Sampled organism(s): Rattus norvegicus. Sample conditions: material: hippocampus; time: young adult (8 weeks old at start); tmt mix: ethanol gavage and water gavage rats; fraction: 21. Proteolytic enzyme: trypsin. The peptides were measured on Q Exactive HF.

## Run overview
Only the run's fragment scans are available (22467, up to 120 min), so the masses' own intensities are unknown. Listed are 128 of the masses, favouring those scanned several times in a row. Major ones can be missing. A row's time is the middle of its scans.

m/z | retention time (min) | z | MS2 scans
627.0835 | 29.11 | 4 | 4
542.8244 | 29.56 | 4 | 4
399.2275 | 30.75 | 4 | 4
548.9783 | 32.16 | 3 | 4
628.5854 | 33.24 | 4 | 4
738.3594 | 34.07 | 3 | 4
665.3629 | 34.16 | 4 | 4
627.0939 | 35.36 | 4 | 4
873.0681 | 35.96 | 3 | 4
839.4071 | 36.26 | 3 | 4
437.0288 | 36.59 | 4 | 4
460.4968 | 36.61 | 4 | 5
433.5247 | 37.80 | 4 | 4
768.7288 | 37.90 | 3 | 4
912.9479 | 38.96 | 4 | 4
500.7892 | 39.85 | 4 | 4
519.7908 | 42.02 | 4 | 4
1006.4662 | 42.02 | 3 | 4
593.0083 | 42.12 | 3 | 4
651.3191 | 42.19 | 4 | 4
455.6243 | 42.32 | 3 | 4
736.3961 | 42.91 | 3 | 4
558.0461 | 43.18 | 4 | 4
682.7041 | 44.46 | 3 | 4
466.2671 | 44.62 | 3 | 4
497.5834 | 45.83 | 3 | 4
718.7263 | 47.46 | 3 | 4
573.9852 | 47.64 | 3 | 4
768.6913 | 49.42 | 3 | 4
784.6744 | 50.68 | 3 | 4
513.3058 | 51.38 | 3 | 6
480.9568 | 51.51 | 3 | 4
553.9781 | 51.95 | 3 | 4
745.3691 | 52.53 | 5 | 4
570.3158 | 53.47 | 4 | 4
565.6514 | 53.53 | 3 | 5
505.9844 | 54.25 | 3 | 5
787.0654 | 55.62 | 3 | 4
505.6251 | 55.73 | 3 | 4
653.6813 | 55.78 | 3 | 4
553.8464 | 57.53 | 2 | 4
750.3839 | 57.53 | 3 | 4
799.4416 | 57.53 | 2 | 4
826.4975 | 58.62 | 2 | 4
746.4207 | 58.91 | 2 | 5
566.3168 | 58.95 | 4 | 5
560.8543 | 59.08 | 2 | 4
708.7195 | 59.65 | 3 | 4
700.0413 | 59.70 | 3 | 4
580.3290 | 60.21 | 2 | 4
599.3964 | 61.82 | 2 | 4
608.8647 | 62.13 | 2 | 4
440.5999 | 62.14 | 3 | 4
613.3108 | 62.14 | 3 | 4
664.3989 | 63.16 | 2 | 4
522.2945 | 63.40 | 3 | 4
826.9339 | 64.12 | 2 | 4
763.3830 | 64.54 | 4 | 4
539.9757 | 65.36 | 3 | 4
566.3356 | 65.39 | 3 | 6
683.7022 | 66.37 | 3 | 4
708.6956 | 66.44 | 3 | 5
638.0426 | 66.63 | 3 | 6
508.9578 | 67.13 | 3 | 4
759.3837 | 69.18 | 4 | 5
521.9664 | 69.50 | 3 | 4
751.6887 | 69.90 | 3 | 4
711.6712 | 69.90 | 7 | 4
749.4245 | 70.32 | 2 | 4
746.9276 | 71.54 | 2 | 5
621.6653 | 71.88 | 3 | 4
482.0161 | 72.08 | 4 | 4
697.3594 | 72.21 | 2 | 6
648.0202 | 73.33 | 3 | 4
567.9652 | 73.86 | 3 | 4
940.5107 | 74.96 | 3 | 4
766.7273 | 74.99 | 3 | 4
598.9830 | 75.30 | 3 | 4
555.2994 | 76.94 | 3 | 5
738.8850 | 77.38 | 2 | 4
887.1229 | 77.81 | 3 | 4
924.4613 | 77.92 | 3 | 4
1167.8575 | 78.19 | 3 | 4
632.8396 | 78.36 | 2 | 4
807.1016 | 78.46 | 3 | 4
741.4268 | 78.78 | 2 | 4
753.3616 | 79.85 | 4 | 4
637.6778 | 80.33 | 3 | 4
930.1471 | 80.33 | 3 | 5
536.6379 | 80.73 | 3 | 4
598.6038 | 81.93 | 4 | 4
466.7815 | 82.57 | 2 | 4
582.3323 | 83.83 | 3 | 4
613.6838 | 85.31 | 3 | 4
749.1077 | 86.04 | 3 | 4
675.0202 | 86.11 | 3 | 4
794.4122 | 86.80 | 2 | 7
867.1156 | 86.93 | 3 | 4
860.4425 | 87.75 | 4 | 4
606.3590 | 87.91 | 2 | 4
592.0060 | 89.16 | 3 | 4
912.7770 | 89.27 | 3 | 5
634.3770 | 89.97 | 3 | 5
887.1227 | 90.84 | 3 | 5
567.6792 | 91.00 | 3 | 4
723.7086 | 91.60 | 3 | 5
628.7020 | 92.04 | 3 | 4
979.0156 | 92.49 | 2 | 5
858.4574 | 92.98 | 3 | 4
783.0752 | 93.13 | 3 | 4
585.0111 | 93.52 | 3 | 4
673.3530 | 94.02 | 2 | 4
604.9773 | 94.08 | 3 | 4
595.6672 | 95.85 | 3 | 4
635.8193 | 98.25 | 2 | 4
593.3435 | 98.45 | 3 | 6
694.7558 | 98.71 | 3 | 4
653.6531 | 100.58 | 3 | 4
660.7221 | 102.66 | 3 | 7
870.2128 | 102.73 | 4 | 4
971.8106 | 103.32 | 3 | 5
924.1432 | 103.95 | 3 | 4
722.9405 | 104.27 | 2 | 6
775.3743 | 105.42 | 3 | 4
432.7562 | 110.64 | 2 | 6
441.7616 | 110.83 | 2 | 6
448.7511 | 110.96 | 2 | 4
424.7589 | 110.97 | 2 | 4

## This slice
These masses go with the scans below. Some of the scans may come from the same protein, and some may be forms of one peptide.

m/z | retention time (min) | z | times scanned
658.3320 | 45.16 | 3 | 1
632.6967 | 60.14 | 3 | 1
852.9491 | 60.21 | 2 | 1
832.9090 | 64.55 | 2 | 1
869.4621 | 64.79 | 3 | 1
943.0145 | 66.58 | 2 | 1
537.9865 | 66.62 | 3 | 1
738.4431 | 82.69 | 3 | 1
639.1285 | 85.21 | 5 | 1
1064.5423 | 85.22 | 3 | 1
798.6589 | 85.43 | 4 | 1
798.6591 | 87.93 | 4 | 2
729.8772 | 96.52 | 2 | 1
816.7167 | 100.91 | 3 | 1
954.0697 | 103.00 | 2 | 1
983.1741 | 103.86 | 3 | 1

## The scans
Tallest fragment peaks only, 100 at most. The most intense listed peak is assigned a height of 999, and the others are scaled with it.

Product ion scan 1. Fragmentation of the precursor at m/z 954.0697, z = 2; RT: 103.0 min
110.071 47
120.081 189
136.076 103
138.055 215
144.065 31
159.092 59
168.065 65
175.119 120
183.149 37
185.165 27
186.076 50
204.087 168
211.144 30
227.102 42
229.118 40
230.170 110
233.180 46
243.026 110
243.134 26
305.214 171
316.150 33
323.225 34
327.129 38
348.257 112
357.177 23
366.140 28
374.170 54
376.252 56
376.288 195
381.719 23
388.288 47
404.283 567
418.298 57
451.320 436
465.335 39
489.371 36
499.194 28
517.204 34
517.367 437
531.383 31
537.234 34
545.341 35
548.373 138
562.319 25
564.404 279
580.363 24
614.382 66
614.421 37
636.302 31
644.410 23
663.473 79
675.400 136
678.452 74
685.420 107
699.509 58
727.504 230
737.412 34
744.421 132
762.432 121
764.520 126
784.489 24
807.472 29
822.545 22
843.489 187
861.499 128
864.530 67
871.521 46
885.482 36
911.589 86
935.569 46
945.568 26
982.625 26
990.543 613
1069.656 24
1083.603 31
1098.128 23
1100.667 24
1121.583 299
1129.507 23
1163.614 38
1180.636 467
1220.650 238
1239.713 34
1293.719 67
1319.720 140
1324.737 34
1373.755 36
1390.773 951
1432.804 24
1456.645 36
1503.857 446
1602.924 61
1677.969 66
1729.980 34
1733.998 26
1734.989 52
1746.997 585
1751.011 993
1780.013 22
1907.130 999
Suggested sequence: [TMTpro]-VLPIPEFYVGSILR
Assignment confidence: secure, 99%
Source protein: Large ribosomal subunit protein bL19m (Mrpl19, A6IAH2)
Labelled peaks: 1907.130: p; 1390.773: y12; 404.283: b1; 1180.636: y10; 1503.857: y13; 517.367: b2; 727.504: b4; 376.288: a1; 120.081: immonium F; 305.214: tag ion; 175.119: y1; 136.076: immonium Y; 1293.719: y11; 699.509: a4; 374.170: int PEF; 1163.614: y10-NH3; 614.421: b3; 1373.755: y12-NH3; 489.371: a2; 545.341: y5; 537.234: int PEFY; 636.302: int PEFYV; 807.472: y7; 1100.667: b7; 644.410: y6

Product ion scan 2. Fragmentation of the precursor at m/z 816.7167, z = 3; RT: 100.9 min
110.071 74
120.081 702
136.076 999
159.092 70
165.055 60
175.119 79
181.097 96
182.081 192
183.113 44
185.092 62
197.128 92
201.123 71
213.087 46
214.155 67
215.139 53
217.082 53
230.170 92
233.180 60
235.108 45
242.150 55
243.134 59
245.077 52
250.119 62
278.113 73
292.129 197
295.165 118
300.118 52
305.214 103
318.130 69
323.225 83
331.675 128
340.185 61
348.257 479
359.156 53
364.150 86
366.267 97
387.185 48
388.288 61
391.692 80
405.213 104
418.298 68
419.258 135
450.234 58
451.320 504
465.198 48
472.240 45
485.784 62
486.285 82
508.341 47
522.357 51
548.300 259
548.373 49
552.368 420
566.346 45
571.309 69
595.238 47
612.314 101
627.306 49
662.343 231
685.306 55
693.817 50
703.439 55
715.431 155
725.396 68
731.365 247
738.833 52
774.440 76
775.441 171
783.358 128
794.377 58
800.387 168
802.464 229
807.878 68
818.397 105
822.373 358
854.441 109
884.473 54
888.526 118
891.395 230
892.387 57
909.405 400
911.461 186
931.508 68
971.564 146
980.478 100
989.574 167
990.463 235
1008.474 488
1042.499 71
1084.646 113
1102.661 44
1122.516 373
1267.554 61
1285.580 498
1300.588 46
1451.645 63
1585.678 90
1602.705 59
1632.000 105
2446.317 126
Suggested sequence: [TMTpro]-NENC[Carbamidomethyl]SVNYTTDFIYQLY
Assignment confidence: secure, 99%
Source protein: ATP-dependent 6-phosphofructokinase, platelet type (Pfkp, P47860)
Labelled peaks: 136.076: immonium Y; 120.081: immonium F; 1285.580: b8; 1008.474: b6; 909.405: b5; 1122.516: b7; 822.373: b4; 548.300: b2; 990.463: b6-H2O; 662.343: b3; 891.395: b5-H2O; 292.129: int YQ; 182.081: y1; 419.258: b1; 295.165: y2; 405.213: y3-H2O; 305.214: tag ion; 980.478: a6; 1585.678: b11-NH3; 364.150: int TDF; 278.113: int NY; 318.130: int TTD; 214.155: int QL-CO; 250.119: int NY-CO; 1602.705: b11; 794.377: a4; 892.387: b5-NH3; 242.150: int QL; 217.082: int TD; 300.118: int TTD-H2O; 465.198: int TTDF

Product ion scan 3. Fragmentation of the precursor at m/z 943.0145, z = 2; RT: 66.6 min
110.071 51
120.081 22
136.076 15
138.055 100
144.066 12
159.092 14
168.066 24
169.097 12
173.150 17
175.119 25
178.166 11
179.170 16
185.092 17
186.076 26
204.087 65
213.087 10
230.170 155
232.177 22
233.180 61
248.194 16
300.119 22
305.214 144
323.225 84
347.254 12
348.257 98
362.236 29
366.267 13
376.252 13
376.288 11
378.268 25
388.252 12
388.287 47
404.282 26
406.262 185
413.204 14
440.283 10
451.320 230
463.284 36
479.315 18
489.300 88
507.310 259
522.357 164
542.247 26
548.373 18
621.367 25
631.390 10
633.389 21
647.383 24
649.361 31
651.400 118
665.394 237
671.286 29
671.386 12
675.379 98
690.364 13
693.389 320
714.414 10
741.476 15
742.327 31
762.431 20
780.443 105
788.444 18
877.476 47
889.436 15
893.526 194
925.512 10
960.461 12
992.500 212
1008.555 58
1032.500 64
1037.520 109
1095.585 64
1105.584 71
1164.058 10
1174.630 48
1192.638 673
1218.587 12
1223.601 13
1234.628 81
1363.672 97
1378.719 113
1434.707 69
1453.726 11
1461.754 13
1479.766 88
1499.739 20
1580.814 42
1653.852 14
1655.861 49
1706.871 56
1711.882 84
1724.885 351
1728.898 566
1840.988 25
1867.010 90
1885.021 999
Suggested sequence: [TMTpro]-TTWPSDLEEAK[TMTpro]
Assignment confidence: secure, 99%
Source protein: Exportin-5 (Xpo5, A0A8I6AKL8)
Labelled peaks: 1885.021: p; 1192.638: y8; 693.389: b3; 507.310: b2; 665.394: a3; 451.320: y1; 992.500: b6; 893.526: y5; 406.262: b1; 522.357: y2; 305.214: tag ion; 651.400: y3; 1378.719: y9; 780.443: y4; 675.379: b3-H2O; 1363.672: b9; 1479.766: y10; 489.300: b2-H2O; 1234.628: b8; 1105.584: b7; 1434.707: b10; 1095.585: y7; 1008.555: y6; 1174.630: y8-H2O; 877.476: b5; 671.286: int PSDLEE; 542.247: int PSDLE; 378.268: a1; 300.119: int PSD; 633.389: y3-H2O; 762.431: y4-H2O; 479.315: a2; 185.092: int PS; 159.092: immonium W; 413.204: int PSDL; 1461.754: y10-H2O

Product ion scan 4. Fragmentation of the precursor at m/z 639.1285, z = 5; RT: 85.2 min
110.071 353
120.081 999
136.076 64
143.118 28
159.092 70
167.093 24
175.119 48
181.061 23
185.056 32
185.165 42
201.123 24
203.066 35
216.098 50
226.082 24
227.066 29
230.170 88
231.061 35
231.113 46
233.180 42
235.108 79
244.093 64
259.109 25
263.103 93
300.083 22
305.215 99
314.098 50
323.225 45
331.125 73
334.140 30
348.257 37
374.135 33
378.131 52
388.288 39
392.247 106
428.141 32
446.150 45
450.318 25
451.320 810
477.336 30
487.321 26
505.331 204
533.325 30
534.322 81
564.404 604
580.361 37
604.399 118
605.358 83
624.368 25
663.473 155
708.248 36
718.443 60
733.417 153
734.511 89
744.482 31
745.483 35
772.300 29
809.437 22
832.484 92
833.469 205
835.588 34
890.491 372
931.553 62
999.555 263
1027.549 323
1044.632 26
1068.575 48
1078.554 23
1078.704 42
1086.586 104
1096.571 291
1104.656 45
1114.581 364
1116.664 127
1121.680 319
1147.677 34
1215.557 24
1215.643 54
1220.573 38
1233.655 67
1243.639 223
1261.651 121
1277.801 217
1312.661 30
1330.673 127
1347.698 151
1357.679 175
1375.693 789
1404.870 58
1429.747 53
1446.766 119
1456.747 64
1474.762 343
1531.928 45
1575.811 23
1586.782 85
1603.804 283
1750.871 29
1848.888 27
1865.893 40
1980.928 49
Suggested sequence: [TMTpro]-SIVNN[Deamidated]GHSFNVEFDDSQDFAVLK[TMTpro]
Assignment confidence: secure, 98%
Source protein: Carbonic anhydrase 2 (Ca2, P27139)
Labelled peaks: 120.081: immonium F; 451.320: y1; 1375.693: b10; 564.404: y2; 890.491: b6; 1114.581: b8; 110.071: immonium H; 1474.762: b11; 1027.549: b7; 1096.571: b8-H2O; 1603.804: b12; 999.555: a7; 1243.639: b9-H2O; 833.469: b5; 505.331: b2; 1357.679: b10-H2O; 663.473: y3; 1347.698: a10; 1261.651: b9; 1446.766: a11; 604.399: b3; 392.247: b1; 1086.586: a8; 305.215: tag ion; 263.103: int FD; 734.511: y4; 1586.782: b12-NH3; 235.108: int SF; 331.125: int DSQ; 1233.655: a9; 1456.747: b11-H2O; 244.093: int QD; 718.443: b4; 378.131: int FDD; 216.098: int SQ; 1980.928: b15; 446.150: int DDSQ; 1865.893: b14; 203.066: int DS; 231.061: int DD; 185.056: int DS-H2O; 334.140: int DFA; 477.336: a2; 1750.871: b13; 1848.888: b14-NH3; 487.321: b2-H2O; 1575.811: a12

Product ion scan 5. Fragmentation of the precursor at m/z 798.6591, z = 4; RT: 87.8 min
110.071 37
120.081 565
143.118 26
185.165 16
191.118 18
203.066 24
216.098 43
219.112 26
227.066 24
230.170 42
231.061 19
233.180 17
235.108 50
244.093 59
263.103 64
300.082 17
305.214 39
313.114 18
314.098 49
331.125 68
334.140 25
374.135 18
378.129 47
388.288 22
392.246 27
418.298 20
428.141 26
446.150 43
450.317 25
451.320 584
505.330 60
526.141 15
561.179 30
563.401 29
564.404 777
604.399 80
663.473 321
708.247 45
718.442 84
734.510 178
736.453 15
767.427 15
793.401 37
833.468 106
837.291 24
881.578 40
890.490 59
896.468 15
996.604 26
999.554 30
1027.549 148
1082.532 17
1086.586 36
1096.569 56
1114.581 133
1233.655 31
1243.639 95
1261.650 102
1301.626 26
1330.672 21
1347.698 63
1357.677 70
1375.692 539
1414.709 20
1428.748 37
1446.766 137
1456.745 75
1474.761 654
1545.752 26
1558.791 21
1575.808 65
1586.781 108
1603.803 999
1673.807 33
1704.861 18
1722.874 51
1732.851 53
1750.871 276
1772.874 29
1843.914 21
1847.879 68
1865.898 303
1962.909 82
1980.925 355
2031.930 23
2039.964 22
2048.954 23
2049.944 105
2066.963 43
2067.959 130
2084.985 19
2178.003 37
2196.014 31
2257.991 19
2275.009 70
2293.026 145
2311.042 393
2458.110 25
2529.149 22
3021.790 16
Same neutral mass as scan 4, in a different charge state, but 3 min later. Shared peaks include scan 4's b12, b13, b14, b15, y1, y2, y3 and y4.
Suggested sequence: [TMTpro]-SIVNN[Deamidated]GHSFNVEFDDSQDFAVLK[TMTpro]
Assignment confidence: secure, 99%
Source protein: Carbonic anhydrase 2 (Ca2, P27139)
Labelled peaks: 1603.803: b12; 564.404: y2; 1474.761: b11; 451.320: y1; 120.081: immonium F; 1375.692: b10; 2311.042: b18; 1980.925: b15; 663.473: y3; 1865.898: b14; 1750.871: b13; 734.510: y4; 1027.549: b7; 2293.026: b18-H2O; 1446.766: a11; 1114.581: b8; 2067.959: b16; 1586.781: b12-NH3; 833.468: b5; 2049.944: b16-H2O; 1261.650: b9; 1243.639: b9-H2O; 718.442: b4; 1962.909: b15-H2O; 604.399: b3; 1456.745: b11-H2O; 1357.677: b10-H2O; 1847.879: b14-H2O; 331.125: int DSQ; 1575.808: a12; 263.103: int FD; 1347.698: a10; 505.330: b2; 244.093: int QD; 890.490: b6; 1096.569: b8-H2O; 1732.851: b13-H2O; 1722.874: a13; 235.108: int SF; 378.129: int FDD; 446.150: int DDSQ; 216.098: int SQ; 881.578: y5; 305.214: tag ion; 2178.003: b17-H2O; 110.071: immonium H; 793.401: b12-H2O(2+); 1086.586: a8; 2196.014: b17; 1233.655: a9; 999.554: a7; 392.246: b1; 996.604: y6; 219.112: int FA; 2458.110: b19; 334.140: int DFA; 203.066: int DS; 2039.964: a16; 2529.149: b20; 231.061: int DD; 313.114: int DSQ-H2O; 191.118: int FA-CO

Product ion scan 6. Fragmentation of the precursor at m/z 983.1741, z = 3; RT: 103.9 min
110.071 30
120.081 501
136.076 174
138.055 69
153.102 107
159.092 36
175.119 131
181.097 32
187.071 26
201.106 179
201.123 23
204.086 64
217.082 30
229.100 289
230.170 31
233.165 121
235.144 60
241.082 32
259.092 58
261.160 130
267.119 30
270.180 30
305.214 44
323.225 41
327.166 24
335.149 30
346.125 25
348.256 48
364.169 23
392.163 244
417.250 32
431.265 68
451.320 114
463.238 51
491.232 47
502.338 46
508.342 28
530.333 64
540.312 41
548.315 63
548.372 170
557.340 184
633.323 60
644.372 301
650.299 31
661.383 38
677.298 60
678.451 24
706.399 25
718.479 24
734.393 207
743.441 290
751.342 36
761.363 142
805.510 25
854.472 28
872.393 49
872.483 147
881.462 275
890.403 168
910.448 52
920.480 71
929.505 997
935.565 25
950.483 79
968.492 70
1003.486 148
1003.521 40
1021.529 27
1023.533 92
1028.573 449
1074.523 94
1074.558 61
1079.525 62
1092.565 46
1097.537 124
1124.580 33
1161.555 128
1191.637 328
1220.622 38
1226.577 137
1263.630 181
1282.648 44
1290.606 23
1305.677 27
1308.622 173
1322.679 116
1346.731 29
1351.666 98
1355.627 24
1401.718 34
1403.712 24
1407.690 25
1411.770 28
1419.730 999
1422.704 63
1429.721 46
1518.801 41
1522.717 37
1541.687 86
Suggested sequence: FIIGVYC[Carbamidomethyl]GLTTGFVPMYVGEVSPTALR
Assignment confidence: secure, 99%
Source protein: Solute carrier family 2, facilitated glucose transporter member 1 (Slc2a1, P11167)
Labelled peaks: 1419.730: y13; 929.505: y9; 120.081: immonium F; 1028.573: y10; 1191.637: y11; 644.372: y6; 743.441: y7; 229.100: int PM; 392.163: int PMY; 557.340: y5; 201.106: int PM-CO; 136.076: immonium Y; 872.483: y8; 175.119: y1; 261.160: b2; 233.165: a2; 1322.679: y12; 1023.533: b9; 431.265: b4; 530.333: b5; 677.298: int PMYVGE; 910.448: b8; 491.232: int VPMY; 502.338: a5; 1429.721: b13; 1282.648: b12; 1518.801: y14; 540.312: y5-NH3; 1401.718: y13-H2O; 1124.580: b10; 270.180: int IGV; 854.472: y8-H2O; 187.071: int GE

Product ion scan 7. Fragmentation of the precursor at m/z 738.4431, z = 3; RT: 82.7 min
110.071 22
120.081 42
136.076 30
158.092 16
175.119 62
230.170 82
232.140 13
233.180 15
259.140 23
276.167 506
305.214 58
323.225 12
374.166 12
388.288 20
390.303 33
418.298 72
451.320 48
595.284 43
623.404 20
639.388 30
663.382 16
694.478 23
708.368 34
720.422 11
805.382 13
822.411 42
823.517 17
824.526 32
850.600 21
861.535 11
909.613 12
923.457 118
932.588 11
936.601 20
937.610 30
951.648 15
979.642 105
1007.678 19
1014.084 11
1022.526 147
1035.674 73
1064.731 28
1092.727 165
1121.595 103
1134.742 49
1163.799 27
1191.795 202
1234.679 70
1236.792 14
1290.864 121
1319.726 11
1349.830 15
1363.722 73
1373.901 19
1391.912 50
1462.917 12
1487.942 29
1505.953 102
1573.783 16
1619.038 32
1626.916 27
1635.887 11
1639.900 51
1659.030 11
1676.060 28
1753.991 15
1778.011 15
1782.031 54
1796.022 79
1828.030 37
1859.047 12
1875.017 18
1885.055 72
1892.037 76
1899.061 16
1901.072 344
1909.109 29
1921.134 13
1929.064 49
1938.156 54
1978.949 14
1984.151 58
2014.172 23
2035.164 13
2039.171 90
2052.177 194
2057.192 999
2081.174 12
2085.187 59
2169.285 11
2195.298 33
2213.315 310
Suggested sequence: [TMTpro]-IK[TMTpro]ELVVTNLGFDTR
Assignment confidence: secure, 99%
Source protein: ATP-dependent 6-phosphofructokinase, platelet type (Pfkp, P47860)
Labelled peaks: 276.167: y2; 2213.315: p; 1191.795: b5; 1092.727: b4; 1022.526: y9; 1290.864: b6; 923.457: y8; 979.642: b3; 1121.595: y10; 1505.953: b8; 1796.022: y13; 1363.722: y12; 418.298: b1; 1234.679: y11; 175.119: y1; 305.214: tag ion; 1938.156: b12; 1391.912: b7; 595.284: y5; 822.411: y7; 120.081: immonium F; 708.368: y6; 390.303: a1; 1619.038: b9; 1487.942: b8-H2O; 1676.060: b10; 1064.731: a4; 1163.799: a5; 259.140: y2-NH3; 850.600: b2; 1373.901: b7-H2O; 158.092: y1-NH3; 951.648: a3; 1778.011: y13-H2O; 1921.134: b12-NH3; 805.382: y7-NH3; 374.166: y3-NH3; 1659.030: b10-NH3

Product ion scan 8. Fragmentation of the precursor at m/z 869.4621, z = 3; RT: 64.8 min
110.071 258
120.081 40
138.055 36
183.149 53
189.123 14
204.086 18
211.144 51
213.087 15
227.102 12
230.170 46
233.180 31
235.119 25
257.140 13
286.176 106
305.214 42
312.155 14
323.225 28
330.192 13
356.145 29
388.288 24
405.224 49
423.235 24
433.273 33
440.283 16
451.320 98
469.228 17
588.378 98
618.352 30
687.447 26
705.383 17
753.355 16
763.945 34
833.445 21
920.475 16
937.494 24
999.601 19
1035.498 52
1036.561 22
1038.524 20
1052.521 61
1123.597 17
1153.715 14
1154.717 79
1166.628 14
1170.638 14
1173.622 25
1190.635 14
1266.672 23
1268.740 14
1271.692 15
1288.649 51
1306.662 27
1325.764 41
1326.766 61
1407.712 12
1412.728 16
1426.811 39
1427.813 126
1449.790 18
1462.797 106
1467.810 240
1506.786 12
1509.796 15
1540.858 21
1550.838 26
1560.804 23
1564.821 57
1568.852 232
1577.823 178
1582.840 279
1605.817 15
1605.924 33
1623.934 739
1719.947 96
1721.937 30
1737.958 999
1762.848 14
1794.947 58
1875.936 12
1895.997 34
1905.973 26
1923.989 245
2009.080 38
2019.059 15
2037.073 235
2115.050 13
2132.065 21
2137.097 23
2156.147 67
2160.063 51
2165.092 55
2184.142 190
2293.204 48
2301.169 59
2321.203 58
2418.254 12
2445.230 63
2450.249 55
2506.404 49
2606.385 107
Suggested sequence: [TMTpro]-QGGASQSDK[TMTpro]TPEELFHPLG
Assignment confidence: secure, 99%
Source protein: Solute carrier family 2, facilitated glucose transporter member 1 (Slc2a1, P11167)
Labelled peaks: 110.071: immonium H; 1923.989: b13; 1467.810: b9; 2037.073: b14; 1568.852: b10; 2184.142: b15; 2606.385: p; 286.176: y3; 2156.147: a15; 1794.947: b12; 2321.203: b16; 1035.498: b8; 405.224: y4-H2O; 2293.204: a16; 305.214: tag ion; 120.081: immonium F; 2009.080: a14; 1895.997: a13; 433.273: b1; 618.352: b4; 356.145: int PEE; 1550.838: b10-H2O; 1905.973: b13-H2O; 423.235: y4; 1540.858: a10; 833.445: b6; 1038.524: y9; 1449.790: b9-H2O; 705.383: b5; 469.228: int PEEL; 920.475: b7; 753.355: int PEELFH; 2019.059: b14-H2O; 189.123: y2; 2418.254: b17

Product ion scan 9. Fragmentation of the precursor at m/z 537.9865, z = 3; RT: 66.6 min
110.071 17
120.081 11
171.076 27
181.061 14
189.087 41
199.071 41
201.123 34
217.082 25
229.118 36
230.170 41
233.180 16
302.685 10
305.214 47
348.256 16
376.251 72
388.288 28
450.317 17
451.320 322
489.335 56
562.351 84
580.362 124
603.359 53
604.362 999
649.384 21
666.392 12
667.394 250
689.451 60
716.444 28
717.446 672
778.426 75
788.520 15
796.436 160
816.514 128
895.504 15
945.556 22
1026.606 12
Suggested sequence: [TMTpro]-ALDIVESEK[TMTpro]
Assignment confidence: secure, 99%
Source protein: Exportin-5 (Xpo5, A0A8I6AKL8)
Labelled peaks: 604.362: b3; 717.446: b4; 451.320: y1; 667.394: y3; 796.436: y4; 816.514: b5; 580.362: y2; 562.351: y2-H2O; 778.426: y4-H2O; 376.251: b1; 689.451: a4; 489.335: b2; 305.214: tag ion; 199.071: int ES-H2O; 189.087: int ES-CO; 229.118: int LD; 201.123: int LD-CO; 217.082: int ES; 945.556: b6; 649.384: y3-H2O; 348.256: a1; 788.520: a5; 895.504: y5

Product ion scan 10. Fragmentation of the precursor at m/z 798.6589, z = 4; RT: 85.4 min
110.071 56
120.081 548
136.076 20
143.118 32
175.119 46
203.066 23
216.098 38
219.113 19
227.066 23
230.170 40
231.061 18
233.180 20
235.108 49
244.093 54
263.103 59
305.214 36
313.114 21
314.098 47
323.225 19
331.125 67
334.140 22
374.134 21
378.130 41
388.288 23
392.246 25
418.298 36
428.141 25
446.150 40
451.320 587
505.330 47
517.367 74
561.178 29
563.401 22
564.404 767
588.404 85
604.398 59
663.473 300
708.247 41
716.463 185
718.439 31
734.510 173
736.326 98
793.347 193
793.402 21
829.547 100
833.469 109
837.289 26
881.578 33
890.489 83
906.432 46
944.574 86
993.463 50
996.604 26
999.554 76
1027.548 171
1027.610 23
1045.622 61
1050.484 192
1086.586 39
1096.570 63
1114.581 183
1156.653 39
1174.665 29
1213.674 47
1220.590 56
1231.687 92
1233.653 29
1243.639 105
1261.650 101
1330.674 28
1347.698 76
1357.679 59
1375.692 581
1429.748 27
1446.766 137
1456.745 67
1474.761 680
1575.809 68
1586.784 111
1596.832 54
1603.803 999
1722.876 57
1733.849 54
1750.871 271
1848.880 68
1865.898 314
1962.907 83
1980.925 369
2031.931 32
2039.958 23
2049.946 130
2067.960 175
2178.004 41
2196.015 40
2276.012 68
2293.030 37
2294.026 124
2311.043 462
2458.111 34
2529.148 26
Same neutral mass as scan 4, at another charge and at about the same time. The peaks in common include scan 4's b12, b13, b14, b15, y1, y2, y3 and y4.
Suggested sequence: [TMTpro]-SIVNN[Deamidated]GHSFNVEFDDSQDFAVLK[TMTpro]
Assignment confidence: secure, 98%
Source protein: Carbonic anhydrase 2 (Ca2, P27139)
Labelled peaks: 1603.803: b12; 564.404: y2; 1474.761: b11; 451.320: y1; 1375.692: b10; 120.081: immonium F; 2311.043: b18; 1980.925: b15; 1865.898: b14; 663.473: y3; 1750.871: b13; 1114.581: b8; 2067.960: b16; 734.510: y4; 1027.548: b7; 1446.766: a11; 2049.946: b16-H2O; 2294.026: b18-NH3; 1586.784: b12-NH3; 833.469: b5; 1243.639: b9-H2O; 1261.650: b9; 1962.907: b15-H2O; 890.489: b6; 1347.698: a10; 999.554: a7; 1848.880: b14-NH3; 1575.809: a12; 1456.745: b11-H2O; 331.125: int DSQ; 1096.570: b8-H2O; 263.103: int FD; 1357.679: b10-H2O; 604.398: b3; 1722.876: a13; 110.071: immonium H; 1733.849: b13-NH3; 244.093: int QD; 235.108: int SF; 505.330: b2; 2178.004: b17-H2O; 378.130: int FDD; 2196.015: b17; 446.150: int DDSQ; 1086.586: a8; 216.098: int SQ; 2293.030: b18-H2O; 305.214: tag ion; 2458.111: b19; 881.578: y5; 718.439: b4; 1233.653: a9; 996.604: y6; 2529.148: b20; 392.246: b1; 2039.958: a16; 203.066: int DS; 334.140: int DFA; 313.114: int DSQ-H2O; 793.402: b12-H2O(2+); 219.113: int FA; 231.061: int DD

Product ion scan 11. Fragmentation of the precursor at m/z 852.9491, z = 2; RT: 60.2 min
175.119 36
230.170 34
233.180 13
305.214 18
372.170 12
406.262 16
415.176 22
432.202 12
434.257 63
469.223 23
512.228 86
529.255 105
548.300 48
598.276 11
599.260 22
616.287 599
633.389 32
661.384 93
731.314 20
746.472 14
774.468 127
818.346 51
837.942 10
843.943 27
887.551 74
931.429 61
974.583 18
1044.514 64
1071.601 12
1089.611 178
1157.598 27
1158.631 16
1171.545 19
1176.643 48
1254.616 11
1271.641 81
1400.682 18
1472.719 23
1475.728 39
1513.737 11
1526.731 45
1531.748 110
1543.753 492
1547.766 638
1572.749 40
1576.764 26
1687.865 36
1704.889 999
Suggested sequence: [TMTpro]-ENLLLSDSPPC[Carbamidomethyl]R
Assignment confidence: secure, 99%
Source protein: Rho-associated protein kinase 2 (Rock2, Q62868)
Labelled peaks: 1704.889: p; 616.287: y5; 1089.611: b7; 774.468: b4; 529.255: y4; 661.384: b3; 512.228: y4-NH3; 1271.641: y11; 887.551: b5; 1044.514: y9; 434.257: b1; 931.429: y8; 818.346: y7; 1176.643: b8; 548.300: b2; 175.119: y1; 633.389: a3; 843.943: p-H2O(2+); 1157.598: y10; 599.260: y5-NH3; 415.176: y3-NH3; 731.314: y6; 974.583: b6; 305.214: tag ion; 1158.631: b8-H2O; 406.262: a1; 746.472: a4; 432.202: y3; 1071.601: b7-H2O; 1254.616: y11-NH3; 598.276: y5-H2O

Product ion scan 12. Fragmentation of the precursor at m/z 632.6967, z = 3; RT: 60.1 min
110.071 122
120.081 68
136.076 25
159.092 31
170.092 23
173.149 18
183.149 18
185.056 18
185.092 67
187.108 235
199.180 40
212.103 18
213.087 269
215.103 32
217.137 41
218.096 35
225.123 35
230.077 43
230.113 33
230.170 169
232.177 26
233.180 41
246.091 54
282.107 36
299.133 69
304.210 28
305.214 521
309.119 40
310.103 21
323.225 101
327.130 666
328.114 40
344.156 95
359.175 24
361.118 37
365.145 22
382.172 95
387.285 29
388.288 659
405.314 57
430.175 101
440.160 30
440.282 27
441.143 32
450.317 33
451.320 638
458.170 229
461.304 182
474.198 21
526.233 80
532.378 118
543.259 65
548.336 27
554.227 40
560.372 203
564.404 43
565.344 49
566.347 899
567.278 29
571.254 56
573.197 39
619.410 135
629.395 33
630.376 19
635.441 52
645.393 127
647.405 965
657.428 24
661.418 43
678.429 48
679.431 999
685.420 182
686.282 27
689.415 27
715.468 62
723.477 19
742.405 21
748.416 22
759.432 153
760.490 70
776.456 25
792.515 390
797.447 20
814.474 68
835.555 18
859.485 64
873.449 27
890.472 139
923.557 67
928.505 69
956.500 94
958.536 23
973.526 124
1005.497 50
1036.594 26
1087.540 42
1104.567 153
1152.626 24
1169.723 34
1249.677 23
Suggested sequence: DVK[TMTpro]PDNMLLDK[TMTpro]
Assignment confidence: secure, 99%
Source protein: Rho-associated protein kinase 2 (Rock2, Q62868) (or a close relative)
Labelled peaks: 679.431: y3; 647.405: b3; 566.347: y2; 327.130: int PDN; 451.320: y1; 305.214: tag ion; 792.515: y4; 213.087: int PD; 187.108: a2; 458.170: int PDNM; 1104.567: b7; 759.432: int K[TMTpro]PDN; 619.410: a3; 645.393: int K[TMTpro]PD; 973.526: b6; 532.378: int VK[TMTpro]; 956.500: b6-NH3; 185.092: int PD-CO; 923.557: y5; 859.485: b5; 571.254: int PDNML; 246.091: int NM; 230.077: int DN; 661.418: y3-H2O; 1087.540: b7-NH3; 361.118: int DNM; 218.096: int NM-CO; 629.395: b3-H2O; 215.103: b2; 548.336: y2-H2O; 359.175: int NML; 1152.626: y7; 1249.677: y8; 474.198: int DNML; 630.376: b3-NH3

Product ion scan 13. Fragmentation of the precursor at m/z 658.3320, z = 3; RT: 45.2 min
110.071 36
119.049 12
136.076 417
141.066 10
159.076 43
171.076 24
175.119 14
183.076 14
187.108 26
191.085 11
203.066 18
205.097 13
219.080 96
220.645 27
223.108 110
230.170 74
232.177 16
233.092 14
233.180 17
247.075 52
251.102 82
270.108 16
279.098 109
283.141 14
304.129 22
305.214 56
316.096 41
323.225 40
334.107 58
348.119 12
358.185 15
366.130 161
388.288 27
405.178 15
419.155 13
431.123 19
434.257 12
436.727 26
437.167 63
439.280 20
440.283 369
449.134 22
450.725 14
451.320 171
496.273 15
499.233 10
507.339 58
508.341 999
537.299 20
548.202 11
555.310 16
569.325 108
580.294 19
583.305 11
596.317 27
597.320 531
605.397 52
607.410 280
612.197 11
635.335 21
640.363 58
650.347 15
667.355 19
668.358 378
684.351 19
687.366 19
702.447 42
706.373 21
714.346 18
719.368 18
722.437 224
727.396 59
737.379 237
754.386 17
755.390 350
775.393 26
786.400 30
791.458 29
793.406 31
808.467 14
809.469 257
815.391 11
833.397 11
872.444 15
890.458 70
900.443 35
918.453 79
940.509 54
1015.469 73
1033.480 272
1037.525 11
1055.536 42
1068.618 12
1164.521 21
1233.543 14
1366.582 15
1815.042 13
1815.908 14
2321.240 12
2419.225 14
Suggested sequence: [TMTpro]-YEASYDMSDVGK[TMTpro]
Assignment confidence: secure, 98%
Source protein: ATP-dependent 6-phosphofructokinase, platelet type (Pfkp, P47860)
Labelled peaks: 508.341: y2; 597.320: b2; 136.076: immonium Y; 668.358: b3; 440.283: a1; 755.390: b4; 607.410: y3; 1033.480: b6; 809.469: y5; 737.379: b4-H2O; 722.437: y4; 451.320: y1; 366.130: int SYD; 223.108: int SY-CO; 279.098: int YD; 569.325: a2; 219.080: int MS; 251.102: int SY; 918.453: b5; 1015.469: b6-H2O; 890.458: a5; 437.167: int ASYD; 727.396: a4; 640.363: a3; 334.107: int DMS; 305.214: tag ion; 940.509: y6; 247.075: int DM; 159.076: int AS; 1055.536: y7; 316.096: int DMS-H2O; 900.443: b5-H2O; 791.458: y5-H2O; 449.134: int DMSD; 1164.521: b7; 203.066: int SD; 1366.582: b9; 650.347: b3-H2O; 1233.543: b8-H2O; 233.092: int SY-H2O; 348.119: int SYD-H2O; 1037.525: y7-H2O; 191.085: int MS-CO; 141.066: int AS-H2O

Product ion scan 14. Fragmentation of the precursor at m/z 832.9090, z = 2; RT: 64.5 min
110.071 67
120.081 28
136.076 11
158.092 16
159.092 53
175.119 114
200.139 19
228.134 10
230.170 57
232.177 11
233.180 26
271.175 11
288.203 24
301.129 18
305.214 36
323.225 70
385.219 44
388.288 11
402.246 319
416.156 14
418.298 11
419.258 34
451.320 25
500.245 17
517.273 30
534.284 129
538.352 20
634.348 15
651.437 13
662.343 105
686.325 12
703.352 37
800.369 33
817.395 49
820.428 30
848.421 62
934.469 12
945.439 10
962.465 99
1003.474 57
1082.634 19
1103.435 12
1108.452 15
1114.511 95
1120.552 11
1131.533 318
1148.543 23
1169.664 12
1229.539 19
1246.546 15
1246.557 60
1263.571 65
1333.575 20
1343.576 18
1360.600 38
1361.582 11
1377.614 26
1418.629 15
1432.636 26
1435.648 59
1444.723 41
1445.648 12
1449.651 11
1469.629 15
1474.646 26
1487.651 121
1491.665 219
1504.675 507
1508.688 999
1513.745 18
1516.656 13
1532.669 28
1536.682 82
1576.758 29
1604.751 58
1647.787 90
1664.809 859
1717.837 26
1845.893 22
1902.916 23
Suggested sequence: [TMTpro]-NDQWNWDNIR
Assignment confidence: secure, 99%
Source protein: Rho-associated protein kinase 2 (Rock2, Q62868)
Labelled peaks: 1664.809: p; 402.246: y3; 1131.533: y8; 534.284: b2; 175.119: y1; 662.343: b3; 962.465: b5; 1114.511: y8-NH3; 1263.571: b7; 848.421: b4; 1246.557: y9; 1003.474: y7; 159.092: immonium W; 817.395: y6; 385.219: y3-NH3; 703.352: y5; 305.214: tag ion; 419.258: b1; 800.369: y6-NH3; 820.428: a4; 517.273: y4; 1377.614: b8; 288.203: y2; 1148.543: b6; 1229.539: y9-NH3; 500.245: y4-NH3; 158.092: y1-NH3; 634.348: a3; 1246.546: b7-NH3; 416.156: int NWD; 686.325: y5-NH3; 934.469: a5; 1120.552: a6; 271.175: y2-NH3; 945.439: b5-NH3

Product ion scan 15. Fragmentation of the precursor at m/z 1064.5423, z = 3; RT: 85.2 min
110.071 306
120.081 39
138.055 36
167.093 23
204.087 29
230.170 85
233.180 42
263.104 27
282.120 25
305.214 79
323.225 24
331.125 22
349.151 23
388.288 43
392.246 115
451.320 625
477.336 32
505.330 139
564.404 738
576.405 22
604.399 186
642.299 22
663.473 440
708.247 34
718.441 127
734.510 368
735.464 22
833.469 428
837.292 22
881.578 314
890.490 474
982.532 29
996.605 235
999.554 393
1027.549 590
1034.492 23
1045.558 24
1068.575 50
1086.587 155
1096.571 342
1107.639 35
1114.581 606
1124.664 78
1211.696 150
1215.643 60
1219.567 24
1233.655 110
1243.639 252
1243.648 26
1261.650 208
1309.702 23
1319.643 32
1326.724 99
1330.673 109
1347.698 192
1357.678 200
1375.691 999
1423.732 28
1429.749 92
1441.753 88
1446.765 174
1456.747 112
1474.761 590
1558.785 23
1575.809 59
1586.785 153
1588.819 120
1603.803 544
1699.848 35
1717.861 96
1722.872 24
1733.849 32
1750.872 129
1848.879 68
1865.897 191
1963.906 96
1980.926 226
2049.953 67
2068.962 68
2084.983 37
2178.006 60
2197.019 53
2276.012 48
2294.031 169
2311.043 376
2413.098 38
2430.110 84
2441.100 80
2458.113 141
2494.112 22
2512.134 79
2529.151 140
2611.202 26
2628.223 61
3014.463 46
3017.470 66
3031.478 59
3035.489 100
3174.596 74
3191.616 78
Same neutral mass as scan 4, at another charge and at about the same time. Shared peaks include scan 4's b12, b13, b14, b15, y1, y2, y3 and y4.
Suggested sequence: [TMTpro]-SIVNN[Deamidated]GHSFNVEFDDSQDFAVLK[TMTpro]
Assignment confidence: secure, 99%
Source protein: Carbonic anhydrase 2 (Ca2, P27139)
Labelled peaks: 1375.691: b10; 564.404: y2; 451.320: y1; 1114.581: b8; 1474.761: b11; 1027.549: b7; 1603.803: b12; 890.490: b6; 663.473: y3; 833.469: b5; 999.554: a7; 2311.043: b18; 734.510: y4; 1096.571: b8-H2O; 881.578: y5; 110.071: immonium H; 1243.639: b9-H2O; 996.605: y6; 1980.926: b15; 1261.650: b9; 1357.678: b10-H2O; 1347.698: a10; 1865.897: b14; 604.399: b3; 1446.765: a11; 2294.031: b18-NH3; 1086.587: a8; 1586.785: b12-NH3; 1211.696: y8; 2458.113: b19; 2529.151: b20; 505.330: b2; 1750.872: b13; 718.441: b4; 1588.819: y11; 392.246: b1; 1456.747: b11-H2O; 1233.655: a9; 1326.724: y9; 1717.861: y12; 1963.906: b15-NH3; 1441.753: y10; 2430.110: a19; 2441.100: b19-NH3; 2512.134: b20-NH3; 305.214: tag ion; 1124.664: y7; 3191.616: p; 1848.879: b14-NH3; 2049.953: b16-H2O; 2628.223: b21; 2178.006: b17-H2O; 1575.809: a12; 120.081: immonium F; 1107.639: y7-NH3; 1699.848: y12-H2O; 1733.849: b13-NH3; 477.336: a2; 1423.732: y10-H2O; 263.104: int FD; 2611.202: b21-NH3; 282.120: int GHS; 1722.872: a13; 1309.702: y9-NH3; 1034.492: b16(2+); 349.151: int SFN; 331.125: int DSQ; 576.405: a3

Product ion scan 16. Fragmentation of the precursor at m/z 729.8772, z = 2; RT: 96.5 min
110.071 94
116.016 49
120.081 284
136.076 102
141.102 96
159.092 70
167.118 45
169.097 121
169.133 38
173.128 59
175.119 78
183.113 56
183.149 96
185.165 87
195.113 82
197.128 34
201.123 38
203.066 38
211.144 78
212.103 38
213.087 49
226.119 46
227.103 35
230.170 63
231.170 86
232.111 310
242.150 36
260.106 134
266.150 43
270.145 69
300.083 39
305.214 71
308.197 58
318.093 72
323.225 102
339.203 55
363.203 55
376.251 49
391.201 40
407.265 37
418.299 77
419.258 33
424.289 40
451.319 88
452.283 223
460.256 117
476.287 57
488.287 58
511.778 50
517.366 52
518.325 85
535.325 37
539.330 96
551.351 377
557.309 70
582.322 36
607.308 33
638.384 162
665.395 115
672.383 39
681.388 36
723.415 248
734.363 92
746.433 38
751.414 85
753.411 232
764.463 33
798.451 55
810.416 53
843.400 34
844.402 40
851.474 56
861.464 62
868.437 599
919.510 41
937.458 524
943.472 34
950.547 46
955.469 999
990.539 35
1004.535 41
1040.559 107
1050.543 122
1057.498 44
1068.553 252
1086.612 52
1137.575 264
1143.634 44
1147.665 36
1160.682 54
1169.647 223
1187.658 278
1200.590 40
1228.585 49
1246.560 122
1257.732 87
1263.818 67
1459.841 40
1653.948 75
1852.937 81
Suggested sequence: [TMTpro]-FVSDDSIC[Carbamidomethyl]VL
Assignment confidence: secure, 99%
Source protein: ATP-dependent 6-phosphofructokinase, platelet type (Pfkp, P47860)
Labelled peaks: 955.469: b6; 868.437: b5; 937.458: b6-H2O; 551.351: b2; 120.081: immonium F; 1068.553: b7; 753.411: b4; 452.283: b1; 638.384: b3; 1050.543: b7-H2O; 1040.559: a7; 231.170: y2; 318.093: int SDD; 305.214: tag ion; 1228.585: b8; 424.289: a1; 391.201: y3; 1200.590: a8; 300.083: int SDD-H2O

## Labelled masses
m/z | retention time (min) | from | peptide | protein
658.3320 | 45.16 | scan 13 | [TMTpro]-YEASYDMSDVGK[TMTpro] | Pfkp
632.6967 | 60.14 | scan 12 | DVK[TMTpro]PDNMLLDK[TMTpro] | Rock2 (or a close relative)
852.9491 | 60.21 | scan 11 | [TMTpro]-ENLLLSDSPPC[Carbamidomethyl]R | Rock2
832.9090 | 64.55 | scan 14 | [TMTpro]-NDQWNWDNIR | Rock2
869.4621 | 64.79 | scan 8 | [TMTpro]-QGGASQSDK[TMTpro]TPEELFHPLG | Slc2a1
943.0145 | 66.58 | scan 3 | [TMTpro]-TTWPSDLEEAK[TMTpro] | Xpo5
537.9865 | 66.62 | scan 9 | [TMTpro]-ALDIVESEK[TMTpro] | Xpo5
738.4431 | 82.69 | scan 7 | [TMTpro]-IK[TMTpro]ELVVTNLGFDTR | Pfkp
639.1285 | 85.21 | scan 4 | [TMTpro]-SIVNN[Deamidated]GHSFNVEFDDSQDFAVLK[TMTpro] | Ca2
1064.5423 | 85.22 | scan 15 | [TMTpro]-SIVNN[Deamidated]GHSFNVEFDDSQDFAVLK[TMTpro] | Ca2
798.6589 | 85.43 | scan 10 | [TMTpro]-SIVNN[Deamidated]GHSFNVEFDDSQDFAVLK[TMTpro] | Ca2
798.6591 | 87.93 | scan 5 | [TMTpro]-SIVNN[Deamidated]GHSFNVEFDDSQDFAVLK[TMTpro] | Ca2
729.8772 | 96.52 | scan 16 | [TMTpro]-FVSDDSIC[Carbamidomethyl]VL | Pfkp
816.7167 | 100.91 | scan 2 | [TMTpro]-NENC[Carbamidomethyl]SVNYTTDFIYQLY | Pfkp
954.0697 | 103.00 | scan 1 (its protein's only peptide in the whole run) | [TMTpro]-VLPIPEFYVGSILR | Mrpl19 (rests on one peptide)
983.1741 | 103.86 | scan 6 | FIIGVYC[Carbamidomethyl]GLTTGFVPMYVGEVSPTALR | Slc2a1

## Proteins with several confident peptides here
- Scans 2, 7, 13 and 16: 4 peptides of ATP-dependent 6-phosphofructokinase, platelet type (Pfkp, P47860). These scans cover residues 288-301, 638-654, 711-720 and 764-775 of its 788 residues.
- Scans 3 and 9: 2 peptides of Exportin-5 (Xpo5, A0A8I6AKL8). These scans cover residues 752-762 and 819-827 of its 1221 residues.
- Scans 6 and 8: 2 peptides of Solute carrier family 2, facilitated glucose transporter member 1 (Slc2a1, P11167). These scans cover residues 127-153 and 469-487 of its 492 residues.
- Scans 11, 12 and 14: 3 peptides of Rho-associated protein kinase 2 (Rock2, Q62868). These scans cover residues 214-224, 356-365 and 418-429 of its 1388 residues. 1 of the peptides could also come from a close relative.